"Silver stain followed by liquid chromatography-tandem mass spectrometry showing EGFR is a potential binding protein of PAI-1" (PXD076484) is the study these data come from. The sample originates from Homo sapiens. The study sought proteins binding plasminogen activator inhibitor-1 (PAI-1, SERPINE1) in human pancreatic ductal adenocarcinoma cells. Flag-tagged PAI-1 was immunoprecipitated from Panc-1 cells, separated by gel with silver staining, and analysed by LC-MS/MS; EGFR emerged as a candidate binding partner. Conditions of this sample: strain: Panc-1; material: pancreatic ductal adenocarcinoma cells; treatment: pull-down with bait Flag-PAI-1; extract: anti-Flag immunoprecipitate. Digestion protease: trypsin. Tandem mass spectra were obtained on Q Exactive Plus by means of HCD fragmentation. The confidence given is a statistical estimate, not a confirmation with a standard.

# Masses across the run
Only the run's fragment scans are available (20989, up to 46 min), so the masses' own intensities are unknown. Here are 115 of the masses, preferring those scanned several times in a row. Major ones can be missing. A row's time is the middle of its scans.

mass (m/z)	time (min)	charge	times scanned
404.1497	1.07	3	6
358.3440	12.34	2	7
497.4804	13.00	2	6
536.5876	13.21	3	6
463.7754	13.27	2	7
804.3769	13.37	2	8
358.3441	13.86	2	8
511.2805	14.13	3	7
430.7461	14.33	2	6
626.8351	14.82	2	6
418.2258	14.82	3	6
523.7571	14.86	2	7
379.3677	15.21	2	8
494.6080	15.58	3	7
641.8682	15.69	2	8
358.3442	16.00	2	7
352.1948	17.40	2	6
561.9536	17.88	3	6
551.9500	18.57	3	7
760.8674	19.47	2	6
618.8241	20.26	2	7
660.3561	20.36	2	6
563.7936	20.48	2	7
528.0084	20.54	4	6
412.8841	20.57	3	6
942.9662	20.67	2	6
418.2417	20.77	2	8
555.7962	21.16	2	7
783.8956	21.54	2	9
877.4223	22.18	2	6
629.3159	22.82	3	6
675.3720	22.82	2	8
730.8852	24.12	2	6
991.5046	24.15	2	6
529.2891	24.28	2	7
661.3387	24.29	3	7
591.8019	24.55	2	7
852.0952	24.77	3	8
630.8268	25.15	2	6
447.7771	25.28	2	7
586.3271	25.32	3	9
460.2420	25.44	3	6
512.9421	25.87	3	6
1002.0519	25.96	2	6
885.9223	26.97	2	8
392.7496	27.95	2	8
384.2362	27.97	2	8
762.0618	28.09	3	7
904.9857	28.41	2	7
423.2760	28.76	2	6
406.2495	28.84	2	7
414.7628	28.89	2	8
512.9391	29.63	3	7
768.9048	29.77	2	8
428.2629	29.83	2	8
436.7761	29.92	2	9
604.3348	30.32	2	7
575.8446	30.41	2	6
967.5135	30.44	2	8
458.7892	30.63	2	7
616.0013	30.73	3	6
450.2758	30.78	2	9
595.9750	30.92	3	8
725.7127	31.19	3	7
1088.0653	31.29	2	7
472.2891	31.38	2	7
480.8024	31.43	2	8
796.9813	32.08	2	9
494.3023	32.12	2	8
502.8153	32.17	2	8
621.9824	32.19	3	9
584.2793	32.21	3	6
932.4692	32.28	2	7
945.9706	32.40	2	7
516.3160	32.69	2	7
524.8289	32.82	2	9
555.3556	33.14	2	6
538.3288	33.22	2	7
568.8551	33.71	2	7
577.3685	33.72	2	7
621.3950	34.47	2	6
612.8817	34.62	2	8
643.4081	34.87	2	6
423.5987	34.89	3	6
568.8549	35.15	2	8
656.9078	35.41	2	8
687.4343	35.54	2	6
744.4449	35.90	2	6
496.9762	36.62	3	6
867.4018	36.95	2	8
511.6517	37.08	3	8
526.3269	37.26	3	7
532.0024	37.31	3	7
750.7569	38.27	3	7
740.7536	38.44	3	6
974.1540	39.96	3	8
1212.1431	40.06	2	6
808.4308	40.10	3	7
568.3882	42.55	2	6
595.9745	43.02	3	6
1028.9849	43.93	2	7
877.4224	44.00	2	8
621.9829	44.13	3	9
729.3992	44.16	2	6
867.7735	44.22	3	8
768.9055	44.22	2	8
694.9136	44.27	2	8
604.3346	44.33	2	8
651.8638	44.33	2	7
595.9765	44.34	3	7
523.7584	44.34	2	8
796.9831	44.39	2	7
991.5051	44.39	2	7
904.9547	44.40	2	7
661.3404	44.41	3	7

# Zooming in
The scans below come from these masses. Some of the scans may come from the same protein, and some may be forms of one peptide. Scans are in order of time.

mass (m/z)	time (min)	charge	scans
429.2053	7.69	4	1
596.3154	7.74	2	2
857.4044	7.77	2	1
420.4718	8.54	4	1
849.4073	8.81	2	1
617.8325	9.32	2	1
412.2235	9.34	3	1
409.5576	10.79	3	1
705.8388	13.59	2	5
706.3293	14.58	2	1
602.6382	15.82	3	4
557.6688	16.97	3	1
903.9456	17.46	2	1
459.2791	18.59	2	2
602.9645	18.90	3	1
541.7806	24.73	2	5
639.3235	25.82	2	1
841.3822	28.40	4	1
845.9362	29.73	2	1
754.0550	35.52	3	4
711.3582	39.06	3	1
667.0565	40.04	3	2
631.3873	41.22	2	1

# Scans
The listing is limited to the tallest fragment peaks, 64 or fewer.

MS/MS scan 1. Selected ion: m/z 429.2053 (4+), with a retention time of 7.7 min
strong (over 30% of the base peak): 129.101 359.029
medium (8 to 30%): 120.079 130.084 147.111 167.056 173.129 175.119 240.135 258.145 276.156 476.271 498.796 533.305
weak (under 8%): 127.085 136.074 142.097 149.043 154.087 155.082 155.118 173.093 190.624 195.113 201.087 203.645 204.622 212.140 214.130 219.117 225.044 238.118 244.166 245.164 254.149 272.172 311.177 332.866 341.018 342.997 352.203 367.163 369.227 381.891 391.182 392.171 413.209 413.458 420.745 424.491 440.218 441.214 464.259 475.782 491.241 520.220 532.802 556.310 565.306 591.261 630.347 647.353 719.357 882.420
Peptide candidates:
1. M[Oxidation]VQEAEKYKAEDEK - confident
Source protein: Heat shock cognate 71 kDa protein (HSPA8, P11142)
Interpreted peaks:
ion	m/z
y1-H2O	129.101
y1-NH3	130.084
imm. Y	136.074
y1	147.111
a2	219.117
y2-H2O	258.145
y2	276.156
y3	391.182
y4	520.220
y5	591.261
y6	719.357
y7	882.420

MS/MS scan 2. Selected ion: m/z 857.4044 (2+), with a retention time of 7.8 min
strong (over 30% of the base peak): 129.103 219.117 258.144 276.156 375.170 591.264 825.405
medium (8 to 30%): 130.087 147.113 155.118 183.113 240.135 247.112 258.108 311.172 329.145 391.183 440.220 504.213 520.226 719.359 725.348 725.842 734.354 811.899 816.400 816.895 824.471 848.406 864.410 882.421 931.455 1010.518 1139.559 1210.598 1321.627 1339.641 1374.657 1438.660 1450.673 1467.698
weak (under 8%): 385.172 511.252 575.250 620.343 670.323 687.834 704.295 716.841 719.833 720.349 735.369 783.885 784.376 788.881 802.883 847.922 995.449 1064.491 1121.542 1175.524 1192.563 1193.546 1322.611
Same neutral mass as scan 1, in a different charge state and at about the same time. Recurring here: scan 1's y1, y2, y3, y4, y5, y6 and y7.
Peptide candidates:
1. M[Oxidation]VQEAEKYKAEDEK - confident
Source protein: Heat shock cognate 71 kDa protein (HSPA8, P11142)
Interpreted peaks:
ion	m/z
y1-H2O	129.103
y1-NH3	130.087
y1	147.113
b2-CH4SO	183.113
a2	219.117
b2	247.112
int. QE	258.108
y2-H2O	258.144
y2	276.156
b3-CH4SO	311.172
int. QEA	329.145
b3	375.170
y3	391.183
b4	504.213
b5-CH4SO	511.252
y4	520.226
b5	575.250
y5	591.264
y11++	670.323
b6	704.295
y6	719.359
b12++	719.833
y12-H2O++	725.348
y12-NH3++	725.842
y12++	734.354
y13++	783.885
parent-CH4SO++	825.405
parent-H2O++	848.406
y7-H2O	864.410
y7	882.421
b8-CH4SO	931.455
b8	995.449
y8	1010.518
y9-H2O	1121.542
y9	1139.559
y10	1210.598
y11-H2O	1321.627
y11-NH3	1322.611
y11	1339.641
b12-CH4SO	1374.657
b12	1438.660
y12-NH3	1450.673
y12	1467.698

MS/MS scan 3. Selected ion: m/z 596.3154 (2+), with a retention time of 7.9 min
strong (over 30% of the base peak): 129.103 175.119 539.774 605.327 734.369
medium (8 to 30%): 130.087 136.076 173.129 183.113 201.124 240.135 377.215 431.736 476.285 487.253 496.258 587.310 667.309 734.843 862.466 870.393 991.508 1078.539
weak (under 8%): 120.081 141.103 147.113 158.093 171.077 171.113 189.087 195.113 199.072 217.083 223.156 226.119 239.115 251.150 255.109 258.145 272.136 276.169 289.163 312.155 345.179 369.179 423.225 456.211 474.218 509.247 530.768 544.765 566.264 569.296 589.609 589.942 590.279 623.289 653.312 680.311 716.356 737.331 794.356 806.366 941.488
Peptide candidates:
1. ISEKEEVTTR - confident
Source protein: Lamin-B2 (LMNB2, Q03252)
Interpreted peaks:
ion	m/z
y1-NH3	158.093
a2	173.129
y1	175.119
b2-H2O	183.113
int. SE-CO	189.087
int. SE-H2O	199.072
b2	201.124
int. SE	217.083
int. EK-H2O	240.135
int. EK	258.145
y2	276.169
b3-H2O	312.155
int. SEK	345.179
y3	377.215
y7-NH3++	423.225
y7++	431.736
int. SEKE	474.218
y4	476.285
y8-H2O++	487.253
y8++	496.258
y9-H2O++	530.768
y9++	539.774
b5-H2O	569.296
b5	587.310
y5	605.327
y6	734.369
y7	862.466
y8	991.508
y9	1078.539

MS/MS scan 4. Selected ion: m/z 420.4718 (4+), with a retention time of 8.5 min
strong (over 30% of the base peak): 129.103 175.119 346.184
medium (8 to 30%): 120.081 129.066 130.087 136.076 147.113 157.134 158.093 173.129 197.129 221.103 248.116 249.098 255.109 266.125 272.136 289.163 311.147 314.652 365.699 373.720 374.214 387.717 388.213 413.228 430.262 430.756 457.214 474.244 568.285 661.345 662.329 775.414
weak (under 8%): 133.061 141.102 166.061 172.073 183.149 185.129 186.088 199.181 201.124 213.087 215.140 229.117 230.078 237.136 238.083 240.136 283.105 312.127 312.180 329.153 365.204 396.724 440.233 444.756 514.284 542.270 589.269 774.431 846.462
Peptide candidates:
1. QHGKVEIIANDQGNR - confident
Source protein: Heat shock cognate 71 kDa protein (HSPA8, P11142) (or a close relative)
Interpreted peaks:
ion	m/z
int. IA-CO	157.134
y1-NH3	158.093
int. GN	172.073
y1	175.119
int. IA	185.129
int. AN	186.088
int. VE-CO	201.124
int. VE	229.117
int. ND	230.078
b2-H2O	248.116
b2-NH3	249.098
b2	266.125
y2-NH3	272.136
y2	289.163
y3	346.184
b7-H2O++	387.717
b7-NH3++	388.213
b7++	396.724
b8-NH3++	444.756
y4-NH3	457.214
y4	474.244
y5	589.269
b6-H2O	661.345
b6-NH3	662.329
b7-H2O	774.431
b7-NH3	775.414

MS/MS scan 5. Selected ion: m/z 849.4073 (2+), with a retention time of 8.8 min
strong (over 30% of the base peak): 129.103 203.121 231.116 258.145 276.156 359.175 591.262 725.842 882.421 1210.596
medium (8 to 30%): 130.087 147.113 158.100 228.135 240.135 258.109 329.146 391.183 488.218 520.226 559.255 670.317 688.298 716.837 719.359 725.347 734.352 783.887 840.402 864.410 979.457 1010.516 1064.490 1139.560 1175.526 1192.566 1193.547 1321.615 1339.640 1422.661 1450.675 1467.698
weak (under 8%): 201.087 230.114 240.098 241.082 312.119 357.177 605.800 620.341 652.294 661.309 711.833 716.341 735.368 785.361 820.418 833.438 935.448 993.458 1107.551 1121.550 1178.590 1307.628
Relative to scan 1, this peptide measures about 15.99 Da lighter. Shared peaks include that scan's y1, y2, y3, y4, y5, y6 and y7.
Peptide candidates:
1. MVQEAEKYKAEDEK - confident
Source protein: Heat shock cognate 71 kDa protein (HSPA8, P11142)
Interpreted peaks:
ion	m/z
y1-H2O	129.103
y1-NH3	130.087
y1	147.113
int. EA	201.087
a2	203.121
int. VQ	228.135
int. QE-CO	230.114
b2	231.116
int. QE-H2O	240.098
int. QE	258.109
y2-H2O	258.145
y2	276.156
int. QEA	329.146
int. VQE	357.177
b3	359.175
y3	391.183
b4	488.218
y4	520.226
b5	559.255
y5	591.262
y10++	605.800
y11++	670.317
b6	688.298
b12++	711.833
y6	719.359
y12-H2O++	725.347
y12-NH3++	725.842
y12++	734.352
y13++	783.887
parent-H2O++	840.402
y7-H2O	864.410
y7	882.421
b8	979.457
y8	1010.516
b9	1107.551
y9-H2O	1121.550
y9	1139.560
b10	1178.590
y10	1210.596
b11	1307.628
y11	1339.640
b12	1422.661
y12-NH3	1450.675
y12	1467.698

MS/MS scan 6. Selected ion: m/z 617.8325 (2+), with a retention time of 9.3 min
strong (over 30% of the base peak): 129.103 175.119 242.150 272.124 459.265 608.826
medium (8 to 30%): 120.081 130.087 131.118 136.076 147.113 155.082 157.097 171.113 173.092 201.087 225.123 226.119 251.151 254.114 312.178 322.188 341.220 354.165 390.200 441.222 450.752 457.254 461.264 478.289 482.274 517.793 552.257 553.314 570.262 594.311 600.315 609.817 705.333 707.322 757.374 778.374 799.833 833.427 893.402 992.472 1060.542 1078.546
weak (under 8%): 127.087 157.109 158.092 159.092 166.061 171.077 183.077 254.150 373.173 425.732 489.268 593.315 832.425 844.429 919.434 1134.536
Peptide candidates:
1. EAALKEDFRR - confident
Source protein: SUN domain-containing protein 2 (SUN2, Q9UH99)
Interpreted peaks:
ion	m/z
imm. F	120.081
y1-H2O	157.109
y1-NH3	158.092
a2	173.092
y1	175.119
b2-H2O	183.077
b2	201.087
b3-H2O	254.114
b3	272.124
int. KED	373.173
y6++	425.732
y3-NH3	461.264
y3	478.289
y7++	482.274
y8++	517.793
y9++	553.314
y4	593.315
parent-H2O++	608.826
y5-NH3	705.333
b7	757.374
y6-NH3	833.427
b9	1060.542
Probably co-isolated: IQVWHEEHR (2+), giving b2 242.150, y2 312.178, b3 341.220, y3 441.222, y4 570.262, y5 707.322, y6 893.402, y7 992.472

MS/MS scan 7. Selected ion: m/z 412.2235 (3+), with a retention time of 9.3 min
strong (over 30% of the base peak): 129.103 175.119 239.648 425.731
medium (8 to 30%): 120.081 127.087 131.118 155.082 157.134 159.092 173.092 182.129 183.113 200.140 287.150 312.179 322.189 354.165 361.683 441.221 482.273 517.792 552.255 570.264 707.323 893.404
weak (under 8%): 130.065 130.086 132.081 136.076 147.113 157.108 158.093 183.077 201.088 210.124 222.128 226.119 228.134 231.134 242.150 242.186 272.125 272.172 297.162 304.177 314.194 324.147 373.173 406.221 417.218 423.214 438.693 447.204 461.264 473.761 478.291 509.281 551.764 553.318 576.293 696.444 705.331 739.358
Same neutral mass as scan 6, in a different charge state and at about the same time. Shared peaks include that scan's b2, b3, y1, y3, y6++, y7++ and y8++.
Peptide candidates:
1. EAALKEDFRR - confident
Source protein: SUN domain-containing protein 2 (SUN2, Q9UH99)
Interpreted peaks:
ion	m/z
imm. F	120.081
y1-H2O	157.108
y1-NH3	158.093
a2	173.092
y1	175.119
b2-H2O	183.077
b2	201.088
y3-NH3++	231.134
y3++	239.648
int. LK	242.186
b3	272.125
y4++	297.162
int. FR	304.177
y2-NH3	314.194
y5++	361.683
int. KED	373.173
parent-H2O+++	406.221
y6-NH3++	417.218
y6++	425.731
y3-NH3	461.264
y7-NH3++	473.761
y3	478.291
y7++	482.273
y8-NH3++	509.281
y8++	517.792
y4-NH3	576.293
y5-NH3	705.331
b7-H2O	739.358
Probably co-isolated: IQVWHEEHR (3+), giving b2 242.150, y2 312.179, y3 441.221, y4 570.264, y5 707.323, y6 893.404

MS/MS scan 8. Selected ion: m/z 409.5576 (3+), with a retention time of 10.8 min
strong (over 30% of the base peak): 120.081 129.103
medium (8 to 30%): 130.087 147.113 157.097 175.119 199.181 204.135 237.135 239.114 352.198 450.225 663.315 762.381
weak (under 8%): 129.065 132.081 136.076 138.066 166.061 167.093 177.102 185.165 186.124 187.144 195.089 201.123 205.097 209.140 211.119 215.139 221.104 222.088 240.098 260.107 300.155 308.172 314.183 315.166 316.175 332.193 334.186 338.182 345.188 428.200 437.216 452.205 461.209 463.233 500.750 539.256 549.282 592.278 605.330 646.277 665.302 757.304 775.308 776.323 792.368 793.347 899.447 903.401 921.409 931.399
Peptide candidates:
1. ILTHVAEMQGK - confident
Source protein: SUN domain-containing protein 2 (SUN2, Q9UH99)
Interpreted peaks:
ion	m/z
y1-H2O	129.103
y1-NH3	130.087
y1	147.113
y2-H2O	186.124
a2	199.181
y2	204.135
int. VAE	300.155
int. HVA	308.172
y3-H2O	314.183
y3-NH3	315.166
y3	332.193
int. LTH-H2O	334.186
int. THV	338.182
int. LTH	352.198
int. HVAE	437.216
y8++	450.225
y4	463.233
y9++	500.750
y5	592.278
y6	663.315
y7	762.381
y8	899.447

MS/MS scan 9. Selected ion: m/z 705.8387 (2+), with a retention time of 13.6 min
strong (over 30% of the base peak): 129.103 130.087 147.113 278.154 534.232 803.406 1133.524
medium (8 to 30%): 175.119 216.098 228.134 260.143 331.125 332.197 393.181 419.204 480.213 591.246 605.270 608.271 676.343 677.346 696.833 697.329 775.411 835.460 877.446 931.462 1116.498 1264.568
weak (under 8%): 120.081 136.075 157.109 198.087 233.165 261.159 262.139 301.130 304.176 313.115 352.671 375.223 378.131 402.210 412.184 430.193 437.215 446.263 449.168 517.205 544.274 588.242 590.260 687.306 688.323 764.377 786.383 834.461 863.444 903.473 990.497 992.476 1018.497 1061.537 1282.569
Peptide candidates:
1. RFDDAVVQSDMK - confident
Source protein: Heat shock cognate 71 kDa protein (HSPA8, P11142)
Interpreted peaks:
ion	m/z
imm. F	120.081
y1-H2O	129.103
y1-NH3	130.087
y1	147.113
int. QS-H2O	198.087
int. QS	216.098
int. VQ	228.134
y2-H2O	260.143
y2	278.154
b2	304.176
int. QSD-H2O	313.115
int. QSD	331.125
b6++	352.671
int. FDD	378.131
y3	393.181
b7++	402.210
b3	419.204
int. VQSD	430.193
int. FDDA	449.168
y4	480.213
b4-NH3	517.205
b4	534.232
b5-NH3	588.242
y5-H2O	590.260
y5-NH3	591.246
b5	605.270
y5	608.271
b6-NH3	687.306
parent-H2O++	696.833
parent-NH3++	697.329
a7	775.411
b7-NH3	786.383
b7	803.406
y8	877.446
a8	903.473
b8	931.462
a9	990.497
y9	992.476
b9	1018.497
b10-NH3	1116.498
b10	1133.524
b11	1264.568

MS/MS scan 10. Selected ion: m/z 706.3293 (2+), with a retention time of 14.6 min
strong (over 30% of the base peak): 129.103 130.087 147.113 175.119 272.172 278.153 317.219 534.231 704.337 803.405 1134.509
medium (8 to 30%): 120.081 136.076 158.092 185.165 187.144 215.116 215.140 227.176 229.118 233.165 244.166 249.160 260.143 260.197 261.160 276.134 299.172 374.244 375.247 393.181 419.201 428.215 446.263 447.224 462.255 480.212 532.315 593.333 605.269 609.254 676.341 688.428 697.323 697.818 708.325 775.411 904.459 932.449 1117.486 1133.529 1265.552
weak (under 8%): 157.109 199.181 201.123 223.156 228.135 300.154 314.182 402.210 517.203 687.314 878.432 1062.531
Relative to scan 9, the neutral mass is about 0.98 Da heavier. The peaks in common include scan 9's b4, b5, b7, b7++, y1, y2, y3 and y4. Moved by the same mass: that scan's b8 to 932.449, b10 to 1134.509, b11 to 1265.552, y5 to 609.254, y8 to 878.432.
Peptide candidates:
1. RFDDAVVQ[Deamidated]SDMK - confident
Source protein: Heat shock cognate 71 kDa protein (HSPA8, P11142)
Interpreted peaks:
ion	m/z
imm. F	120.081
y1-H2O	129.103
y1-NH3	130.087
y1	147.113
int. VQ[Deamidated]-CO	201.123
int. VQ[Deamidated]	229.118
y2-H2O	260.143
y2	278.153
y3	393.181
b7++	402.210
b3	419.201
y4	480.212
b4-NH3	517.203
b4	534.231
b5	605.269
y5	609.254
a6	676.341
b6-NH3	687.314
parent-H2O++	697.323
parent-NH3++	697.818
b6	704.337
y6	708.325
a7	775.411
b7	803.405
y8	878.432
a8	904.459
b8	932.449
b10-NH3	1117.486
b10	1134.509
b11	1265.552

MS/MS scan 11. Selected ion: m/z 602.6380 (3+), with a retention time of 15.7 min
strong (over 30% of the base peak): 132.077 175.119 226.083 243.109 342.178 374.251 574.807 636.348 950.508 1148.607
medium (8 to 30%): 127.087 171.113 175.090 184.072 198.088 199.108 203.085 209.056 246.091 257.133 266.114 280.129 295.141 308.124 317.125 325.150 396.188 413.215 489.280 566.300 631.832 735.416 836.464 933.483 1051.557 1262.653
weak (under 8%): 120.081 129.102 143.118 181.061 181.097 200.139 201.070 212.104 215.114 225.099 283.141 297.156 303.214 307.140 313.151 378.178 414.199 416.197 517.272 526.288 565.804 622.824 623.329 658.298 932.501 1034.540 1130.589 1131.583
Peptide candidates:
1. NQVAMNPTNTVFDAKR - confident
Source protein: Heat shock cognate 71 kDa protein (HSPA8, P11142)
Interpreted peaks:
ion	m/z
imm. F	120.081
int. VA-CO	143.118
int. VA	171.113
int. AM-CO	175.090
y1	175.119
int. PT-H2O	181.097
int. PT	199.108
int. AK	200.139
int. AM	203.085
int. NP	212.104
a2	215.114
b2-H2O	225.099
b2-NH3	226.083
b2	243.109
int. MN	246.091
int. NPT-H2O	295.141
y2	303.214
int. NPT	313.151
b3-NH3	325.150
b3	342.178
y3	374.251
b4-NH3	396.188
b4	413.215
int. PTNT	414.199
int. VAMN	416.197
y4	489.280
y9-H2O++	517.272
y10-H2O++	565.804
y10-NH3++	566.300
y10++	574.807
y11-H2O++	622.824
y11-H2O++ isotope	623.329
y11++	631.832
y5	636.348
b6	658.298
y6	735.416
y7	836.464
y8-H2O	932.501
y8-NH3	933.483
y8	950.508
y9	1051.557
y10-H2O	1130.589
y10-NH3	1131.583
y10	1148.607
y11	1262.653

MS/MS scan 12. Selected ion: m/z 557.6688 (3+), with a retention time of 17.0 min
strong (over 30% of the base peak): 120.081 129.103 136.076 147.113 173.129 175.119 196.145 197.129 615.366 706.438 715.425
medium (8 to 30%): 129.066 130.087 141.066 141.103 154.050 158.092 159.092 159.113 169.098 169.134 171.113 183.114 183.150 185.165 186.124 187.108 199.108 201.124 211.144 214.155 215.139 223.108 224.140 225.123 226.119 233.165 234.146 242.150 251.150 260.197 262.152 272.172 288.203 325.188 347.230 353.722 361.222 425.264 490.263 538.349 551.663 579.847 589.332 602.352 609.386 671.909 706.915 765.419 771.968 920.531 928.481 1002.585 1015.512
Peptide candidates:
1. QLSLARPQAPALHLR - confident
Source protein: Growth/differentiation factor 15 (GDF15, Q99988)
Interpreted peaks:
ion	m/z
y1-NH3	158.092
y1	175.119
a2	214.155
b2-H2O	224.140
b2-NH3	225.123
b2	242.150
y2	288.203
y6++	353.722
y3	425.264
y4	538.349
parent-H2O+++	551.663
y10++	579.847
y5	609.386
y11++	615.366
y12++	671.909
y6	706.438
y13-NH3++	706.915
y13++	715.425
y14++	771.968
y9	1002.585

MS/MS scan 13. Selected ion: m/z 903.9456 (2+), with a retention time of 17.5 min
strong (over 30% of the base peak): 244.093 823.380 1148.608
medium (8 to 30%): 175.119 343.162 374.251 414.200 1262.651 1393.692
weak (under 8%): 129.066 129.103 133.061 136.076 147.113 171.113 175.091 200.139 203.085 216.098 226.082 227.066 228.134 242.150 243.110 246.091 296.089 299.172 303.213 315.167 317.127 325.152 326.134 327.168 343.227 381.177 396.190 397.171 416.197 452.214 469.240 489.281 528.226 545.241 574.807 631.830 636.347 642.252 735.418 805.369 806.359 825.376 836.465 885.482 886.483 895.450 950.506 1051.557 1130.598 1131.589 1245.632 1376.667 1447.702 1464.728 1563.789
Compared with scan 11, this peptide measures about 0.98 Da heavier. Recurring here: scan 11's y6, y7, y8, y9, y10, y10++, y11 and y11++. Shifted by that mass: that scan's b2 to 244.093, b3 to 343.162, b4 to 414.200.
Peptide candidates:
1. NQ[Deamidated]VAMNPTNTVFDAKR - possible
2. N[Deamidated]QVAMNPTNTVFDAKR - possible
Positional isomers that this scan does not fully resolve.
Source protein: Heat shock cognate 71 kDa protein (HSPA8, P11142)
Interpreted peaks for the leading candidate:
ion	m/z
int. VA	171.113
int. AM-CO	175.091
y1	175.119
int. AK	200.139
int. AM	203.085
a2	216.098
b2-H2O	226.082
b2-NH3	227.066
b2	244.093
int. MN	246.091
y2	303.213
a3	315.167
int. AMN	317.127
b3-H2O	325.152
b3-NH3	326.134
b3	343.162
y3	374.251
b4-H2O	396.190
b4-NH3	397.171
b4	414.200
int. VAMN	416.197
y4	489.281
b5	545.241
y10++	574.807
y11++	631.830
y5	636.347
b6-NH3	642.252
y6	735.418
y7	836.465
y8	950.506
y9	1051.557
y10-H2O	1130.598
y10-NH3	1131.589
y10	1148.608
y11-NH3	1245.632
y11	1262.651
y12-NH3	1376.667
y12	1393.692
y13-NH3	1447.702
y13	1464.728
y14	1563.789

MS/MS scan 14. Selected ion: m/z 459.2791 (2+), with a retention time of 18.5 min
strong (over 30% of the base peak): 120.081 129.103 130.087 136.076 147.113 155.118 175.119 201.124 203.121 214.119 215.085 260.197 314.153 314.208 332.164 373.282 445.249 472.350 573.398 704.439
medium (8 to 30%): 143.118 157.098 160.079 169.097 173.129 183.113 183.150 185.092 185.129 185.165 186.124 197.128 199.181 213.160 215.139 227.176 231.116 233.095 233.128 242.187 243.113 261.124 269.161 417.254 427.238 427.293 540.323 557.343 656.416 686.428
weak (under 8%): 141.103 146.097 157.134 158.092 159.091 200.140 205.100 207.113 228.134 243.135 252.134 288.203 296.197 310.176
Peptide candidates:
1. GGVMTVLIK - confident
Source protein: Heat shock cognate 71 kDa protein (HSPA8, P11142)
Interpreted peaks:
ion	m/z
y1-H2O	129.103
y1-NH3	130.087
y1	147.113
a3	186.124
b3	214.119
y2-H2O	242.187
y2	260.197
int. TVL-H2O	296.197
int. VMT-H2O	314.153
int. TVL	314.208
int. VMT	332.164
y3	373.282
int. TVLI	427.293
int. MTVL	445.249
y4	472.350
y5	573.398
y6-H2O	686.428
y6	704.439

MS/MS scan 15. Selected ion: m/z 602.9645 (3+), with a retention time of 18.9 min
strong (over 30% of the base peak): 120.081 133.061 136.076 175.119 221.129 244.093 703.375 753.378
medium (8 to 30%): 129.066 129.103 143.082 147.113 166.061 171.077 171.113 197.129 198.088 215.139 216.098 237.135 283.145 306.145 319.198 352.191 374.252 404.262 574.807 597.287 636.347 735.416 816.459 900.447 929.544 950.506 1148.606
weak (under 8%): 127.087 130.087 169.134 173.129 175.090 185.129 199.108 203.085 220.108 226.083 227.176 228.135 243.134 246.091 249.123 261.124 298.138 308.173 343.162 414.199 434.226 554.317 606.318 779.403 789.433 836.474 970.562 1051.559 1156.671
Against scan 11, the neutral mass is about 0.98 Da heavier. Recurring here: that scan's y1, y3, y5, y6, y8, y9, y10 and y10++. Shifted by that mass: scan 11's b2 to 244.093, b3 to 343.162, b4 to 414.199.
Peptide candidates:
1. N[Deamidated]QVAMNPTNTVFDAKR - likely
2. NQ[Deamidated]VAMNPTNTVFDAKR - unlikely
Positional isomers that this scan does not fully resolve.
Source protein: Heat shock cognate 71 kDa protein (HSPA8, P11142)
Interpreted peaks for the leading candidate:
ion	m/z
imm. F	120.081
y1	175.119
a2	216.098
b2-H2O	226.083
b2	244.093
b3	343.162
y3	374.252
b4	414.199
y10++	574.807
parent-NH3+++	597.287
y5	636.347
y6	735.416
y8	950.506
y9	1051.559
y10	1148.606

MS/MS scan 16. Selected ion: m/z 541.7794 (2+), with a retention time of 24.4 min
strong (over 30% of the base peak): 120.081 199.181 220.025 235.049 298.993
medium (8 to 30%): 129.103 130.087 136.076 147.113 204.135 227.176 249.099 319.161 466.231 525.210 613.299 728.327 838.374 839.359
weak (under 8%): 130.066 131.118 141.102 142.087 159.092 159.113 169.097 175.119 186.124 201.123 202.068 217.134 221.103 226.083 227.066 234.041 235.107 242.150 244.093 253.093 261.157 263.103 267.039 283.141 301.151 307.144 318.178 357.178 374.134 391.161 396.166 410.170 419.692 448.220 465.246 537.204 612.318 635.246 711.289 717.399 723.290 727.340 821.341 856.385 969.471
Peptide candidates:
1. LLQDFFN[Deamidated]GK - confident
Source protein: Heat shock cognate 71 kDa protein (HSPA8, P11142) (or a close relative)
Interpreted peaks:
ion	m/z
imm. F	120.081
y1-H2O	129.103
y1-NH3	130.087
y1	147.113
y2-H2O	186.124
a2	199.181
y2	204.135
b2	227.176
y3-H2O	301.151
y3	319.161
int. LQD	357.178
int. QDF	391.161
int. DFF	410.170
y7-H2O++	419.692
y4-H2O	448.220
y4	466.231
y5	613.299
y6	728.327
y7-H2O	838.374
y7-NH3	839.359
y7	856.385
y8	969.471

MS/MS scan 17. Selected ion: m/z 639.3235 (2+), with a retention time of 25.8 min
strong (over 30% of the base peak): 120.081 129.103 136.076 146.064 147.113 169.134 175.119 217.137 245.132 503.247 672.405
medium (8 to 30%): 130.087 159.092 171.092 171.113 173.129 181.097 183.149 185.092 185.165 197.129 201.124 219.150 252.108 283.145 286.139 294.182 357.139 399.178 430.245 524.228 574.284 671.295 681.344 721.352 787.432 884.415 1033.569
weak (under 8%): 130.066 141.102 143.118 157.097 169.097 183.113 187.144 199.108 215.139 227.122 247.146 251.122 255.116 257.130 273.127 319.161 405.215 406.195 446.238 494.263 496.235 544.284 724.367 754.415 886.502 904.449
Peptide candidates:
1. [Delta:H(2)C(2)]-M[Oxidation]VNHFIAEFK - likely
Source protein: Heat shock cognate 71 kDa protein (HSPA8, P11142), if the peptide is right
Interpreted peaks:
ion	m/z
imm. F	120.081
y1-H2O	129.103
y1-NH3	130.087
a1	146.064
y1	147.113
a2	245.132
b2-H2O	255.116
b2	273.127
y2	294.182
int. NHF	399.178
y3-H2O	405.215
y3-NH3	406.195
y7++	446.238
y4	494.263
a4	496.235
b4	524.228
y9-NH3++	544.284
b5	671.295
y6	754.415

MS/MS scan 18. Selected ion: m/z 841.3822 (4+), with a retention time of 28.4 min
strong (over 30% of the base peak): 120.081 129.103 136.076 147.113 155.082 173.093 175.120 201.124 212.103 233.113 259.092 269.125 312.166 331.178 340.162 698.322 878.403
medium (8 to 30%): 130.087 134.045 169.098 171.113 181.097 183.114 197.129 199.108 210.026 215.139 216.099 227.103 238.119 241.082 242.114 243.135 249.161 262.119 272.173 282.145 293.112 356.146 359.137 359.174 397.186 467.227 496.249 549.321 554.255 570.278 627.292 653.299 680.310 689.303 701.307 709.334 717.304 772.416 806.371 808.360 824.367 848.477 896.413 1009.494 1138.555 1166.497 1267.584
Peptide candidates:
1. LYQSAGGMPGGM[Oxidation]PGGFPGGGAPPSGGASSGPTIEEVD - unlikely
2. LYQSAGGM[Oxidation]PGGMPGGFPGGGAPPSGGASSGPTIEEVD - unlikely
Positional isomers that this scan does not fully resolve.
Source protein: Heat shock cognate 71 kDa protein (HSPA8, P11142), if the peptide is right
Interpreted peaks for the leading candidate:
ion	m/z
imm. F	120.081
y1	134.045
imm. Y	136.076
y2	233.113
a2	249.161
b8	808.360
b12	1166.497

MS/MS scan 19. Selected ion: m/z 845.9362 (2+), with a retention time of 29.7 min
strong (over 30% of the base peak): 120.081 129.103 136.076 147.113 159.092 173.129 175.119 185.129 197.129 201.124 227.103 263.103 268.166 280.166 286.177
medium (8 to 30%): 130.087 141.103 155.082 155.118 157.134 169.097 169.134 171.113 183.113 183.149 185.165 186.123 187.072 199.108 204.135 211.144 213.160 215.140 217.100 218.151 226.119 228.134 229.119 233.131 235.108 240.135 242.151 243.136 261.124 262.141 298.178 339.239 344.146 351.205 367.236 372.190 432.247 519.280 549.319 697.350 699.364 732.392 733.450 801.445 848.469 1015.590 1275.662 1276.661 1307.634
Peptide candidates:
1. FDIDANGILNVSAVDK - probable
Source protein: Heat shock cognate 71 kDa protein (HSPA8, P11142)
Interpreted peaks:
ion	m/z
imm. F	120.081
y1-H2O	129.103
y1-NH3	130.087
y1	147.113
a2	235.108
y2	262.141
b2	263.103
y4	432.247
y5	519.280
y7	732.392
y10	1015.590

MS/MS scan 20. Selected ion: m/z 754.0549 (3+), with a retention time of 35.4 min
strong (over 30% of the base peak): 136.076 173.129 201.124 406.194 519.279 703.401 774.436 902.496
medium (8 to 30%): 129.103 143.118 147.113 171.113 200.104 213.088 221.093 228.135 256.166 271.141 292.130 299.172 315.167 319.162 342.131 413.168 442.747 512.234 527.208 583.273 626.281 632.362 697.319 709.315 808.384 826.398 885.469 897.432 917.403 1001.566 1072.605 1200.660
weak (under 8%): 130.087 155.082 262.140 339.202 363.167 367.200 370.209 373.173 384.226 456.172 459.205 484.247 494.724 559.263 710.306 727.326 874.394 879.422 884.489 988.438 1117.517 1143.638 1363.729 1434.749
Peptide candidates:
1. SINPDEAVAYGAAVQAAILSGDK - confident
Source protein: Heat shock cognate 71 kDa protein (HSPA8, P11142)
Interpreted peaks:
ion	m/z
y1-H2O	129.103
y1-NH3	130.087
imm. Y	136.076
int. AV-CO	143.118
y1	147.113
int. AV	171.113
a2	173.129
int. QA	200.104
b2	201.124
int. PD	213.088
int. YG	221.093
int. IN	228.135
int. AAI	256.166
y2	262.140
int. QAA	271.141
int. AYG	292.130
int. AVQ	299.172
b3	315.167
y3	319.162
int. PDE	342.131
int. AYGA	363.167
int. AAVQ	370.209
int. LSGD	373.173
int. QAAI	384.226
y4	406.194
int. PDEA	413.168
y9-H2O++	442.747
int. NPDE	456.172
int. PDEAV	512.234
y5	519.279
int. PDEAVA	583.273
y6	632.362
y7	703.401
b7-H2O	709.315
b7-NH3	710.306
b7	727.326
y8	774.436
b8-H2O	808.384
b8	826.398
b9-H2O	879.422
y9-H2O	884.489
y9-NH3	885.469
b9	897.432
y9	902.496
y10	1001.566
y11	1072.605
b11	1117.517
y12	1143.638
y13	1200.660
y14	1363.729

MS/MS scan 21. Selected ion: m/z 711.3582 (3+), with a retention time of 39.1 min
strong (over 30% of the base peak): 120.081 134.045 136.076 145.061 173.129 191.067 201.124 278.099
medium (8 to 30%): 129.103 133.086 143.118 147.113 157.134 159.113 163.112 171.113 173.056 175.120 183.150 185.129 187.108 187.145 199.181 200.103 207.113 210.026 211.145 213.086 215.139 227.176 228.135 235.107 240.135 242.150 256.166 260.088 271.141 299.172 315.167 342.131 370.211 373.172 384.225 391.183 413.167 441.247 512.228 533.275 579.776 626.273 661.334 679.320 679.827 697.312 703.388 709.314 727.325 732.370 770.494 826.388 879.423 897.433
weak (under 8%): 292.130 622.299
Compared with scan 20, the neutral mass is about 128.09 Da lighter. Recurring here: that scan's b2, b3, b7, b8 and b9. Moved by the same mass: that scan's y2 to 134.045 (y1 here), y3 to 191.067 (y2 here), y4 to 278.099 (y3 here), y5 to 391.183 (y4 here).
Peptide candidates:
1. SINPDEAVAYGAAVQAAILSGD - probable
Source protein: Heat shock cognate 71 kDa protein (HSPA8, P11142)
Interpreted peaks:
ion	m/z
y1	134.045
imm. Y	136.076
int. AV-CO	143.118
int. SG	145.061
int. AI-CO	157.134
int. AV	171.113
y2-H2O	173.056
a2	173.129
int. AI	185.129
y2	191.067
int. IL-CO	199.181
int. QA	200.103
b2	201.124
int. AY-CO	207.113
int. PD	213.086
int. IL	227.176
int. IN	228.135
int. AY	235.107
int. AVA	242.150
int. AAI	256.166
y3-H2O	260.088
int. QAA	271.141
y3	278.099
int. AYG	292.130
int. AVQ	299.172
b3	315.167
int. PDE	342.131
int. AAVQ	370.211
y4-H2O	373.172
int. QAAI	384.225
y4	391.183
int. PDEA	413.167
b7-H2O	709.314
b7	727.325
b8	826.388
b9-H2O	879.423
b9	897.433

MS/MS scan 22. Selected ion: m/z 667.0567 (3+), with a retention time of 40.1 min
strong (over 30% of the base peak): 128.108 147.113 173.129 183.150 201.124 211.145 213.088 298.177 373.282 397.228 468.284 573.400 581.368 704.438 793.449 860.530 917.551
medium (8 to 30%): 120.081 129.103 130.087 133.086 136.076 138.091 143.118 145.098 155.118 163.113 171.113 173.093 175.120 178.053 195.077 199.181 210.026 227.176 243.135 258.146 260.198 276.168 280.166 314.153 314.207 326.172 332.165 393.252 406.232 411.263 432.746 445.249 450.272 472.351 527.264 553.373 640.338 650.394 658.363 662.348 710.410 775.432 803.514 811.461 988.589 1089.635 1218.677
Compared with scan 14, the neutral mass is about 1081.60 Da heavier. The peaks in common include that scan's y1, y2, y3, y4, y5 and y6.
Peptide candidates:
1. VTPLSLGIETAGGVMTVLIK - confident
Source protein: Heat shock cognate 71 kDa protein (HSPA8, P11142)
Interpreted peaks:
ion	m/z
y1-H2O	129.103
y1-NH3	130.087
int. LG-CO	143.118
int. TA-CO	145.098
y1	147.113
int. LG	171.113
int. TA	173.093
a2	173.129
int. PL-CO	183.150
int. LI-CO	199.181
b2	201.124
int. PL	211.145
int. LI	227.176
int. IE	243.135
int. SLG	258.146
y2	260.198
b3-H2O	280.166
b3	298.177
int. VMT-H2O	314.153
int. LSL	314.207
int. VMT	332.165
y3	373.282
b4-H2O	393.252
b4	411.263
int. MTVL	445.249
y9-H2O++	450.272
int. PLSLG	468.284
y4	472.351
y5	573.400
int. PLSLGI	581.368
b7-H2O	650.394
y6	704.438
y7	803.514
y8	860.530
y9	917.551
y10	988.589
y11	1089.635
y12	1218.677

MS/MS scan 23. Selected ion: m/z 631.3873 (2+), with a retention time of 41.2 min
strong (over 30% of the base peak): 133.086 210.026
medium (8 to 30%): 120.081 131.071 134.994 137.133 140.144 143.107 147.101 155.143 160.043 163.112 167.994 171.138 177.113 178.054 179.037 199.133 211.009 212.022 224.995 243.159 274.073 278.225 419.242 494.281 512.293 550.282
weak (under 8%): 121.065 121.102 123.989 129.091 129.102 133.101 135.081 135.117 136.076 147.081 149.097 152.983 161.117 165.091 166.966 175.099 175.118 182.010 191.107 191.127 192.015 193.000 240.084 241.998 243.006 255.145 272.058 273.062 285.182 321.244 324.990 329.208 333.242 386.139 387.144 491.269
Peptide candidates: unassigned

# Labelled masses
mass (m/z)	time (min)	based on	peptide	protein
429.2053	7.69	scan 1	M[Oxidation]VQEAEKYKAEDEK	HSPA8
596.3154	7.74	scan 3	ISEKEEVTTR	LMNB2
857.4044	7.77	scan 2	M[Oxidation]VQEAEKYKAEDEK	HSPA8
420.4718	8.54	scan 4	QHGKVEIIANDQGNR	HSPA8 (or a close relative)
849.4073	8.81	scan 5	MVQEAEKYKAEDEK	HSPA8
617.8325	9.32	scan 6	EAALKEDFRR	SUN2
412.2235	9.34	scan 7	EAALKEDFRR	SUN2
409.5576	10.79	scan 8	ILTHVAEMQGK	SUN2
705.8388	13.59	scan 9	RFDDAVVQSDMK	HSPA8
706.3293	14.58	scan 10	RFDDAVVQ[Deamidated]SDMK	HSPA8
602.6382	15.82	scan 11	NQVAMNPTNTVFDAKR	HSPA8
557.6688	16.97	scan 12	QLSLARPQAPALHLR	GDF15
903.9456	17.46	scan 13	NQ[Deamidated]VAMNPTNTVFDAKR (site uncertain)	HSPA8
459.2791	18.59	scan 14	GGVMTVLIK	HSPA8
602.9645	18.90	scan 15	N[Deamidated]QVAMNPTNTVFDAKR (site uncertain)	HSPA8
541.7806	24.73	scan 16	LLQDFFN[Deamidated]GK	HSPA8 (or a close relative)
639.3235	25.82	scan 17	[Delta:H(2)C(2)]-M[Oxidation]VNHFIAEFK (uncertain)	HSPA8, if the peptide is right
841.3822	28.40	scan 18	LYQSAGGMPGGM[Oxidation]PGGFPGGGAPPSGGASSGPTIEEVD (only a guess)	HSPA8, if the peptide is right
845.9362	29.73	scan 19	FDIDANGILNVSAVDK	HSPA8
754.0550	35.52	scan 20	SINPDEAVAYGAAVQAAILSGDK	HSPA8
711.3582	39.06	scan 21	SINPDEAVAYGAAVQAAILSGD	HSPA8
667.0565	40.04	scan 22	VTPLSLGIETAGGVMTVLIK	HSPA8
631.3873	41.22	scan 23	unknown	-

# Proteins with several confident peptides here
- Scans 1, 2, 4, 5, 9, 10, 11, 13, 14, 15, 16, 19, 20, 21 and 22: 10 peptides of Heat shock cognate 71 kDa protein (HSPA8, P11142). These scans cover residues 22-36, 57-72, 77-88, 349-357, 362-384, 396-415, 478-493 and 518-531 of its 646 residues. 2 of the peptides could also come from a close relative. Scans 17 and 18 may belong here too.
- Scans 6, 7 and 8: 2 peptides of SUN domain-containing protein 2 (SUN2, Q9UH99). These scans cover residues 340-349 and 492-502 of its 717 residues.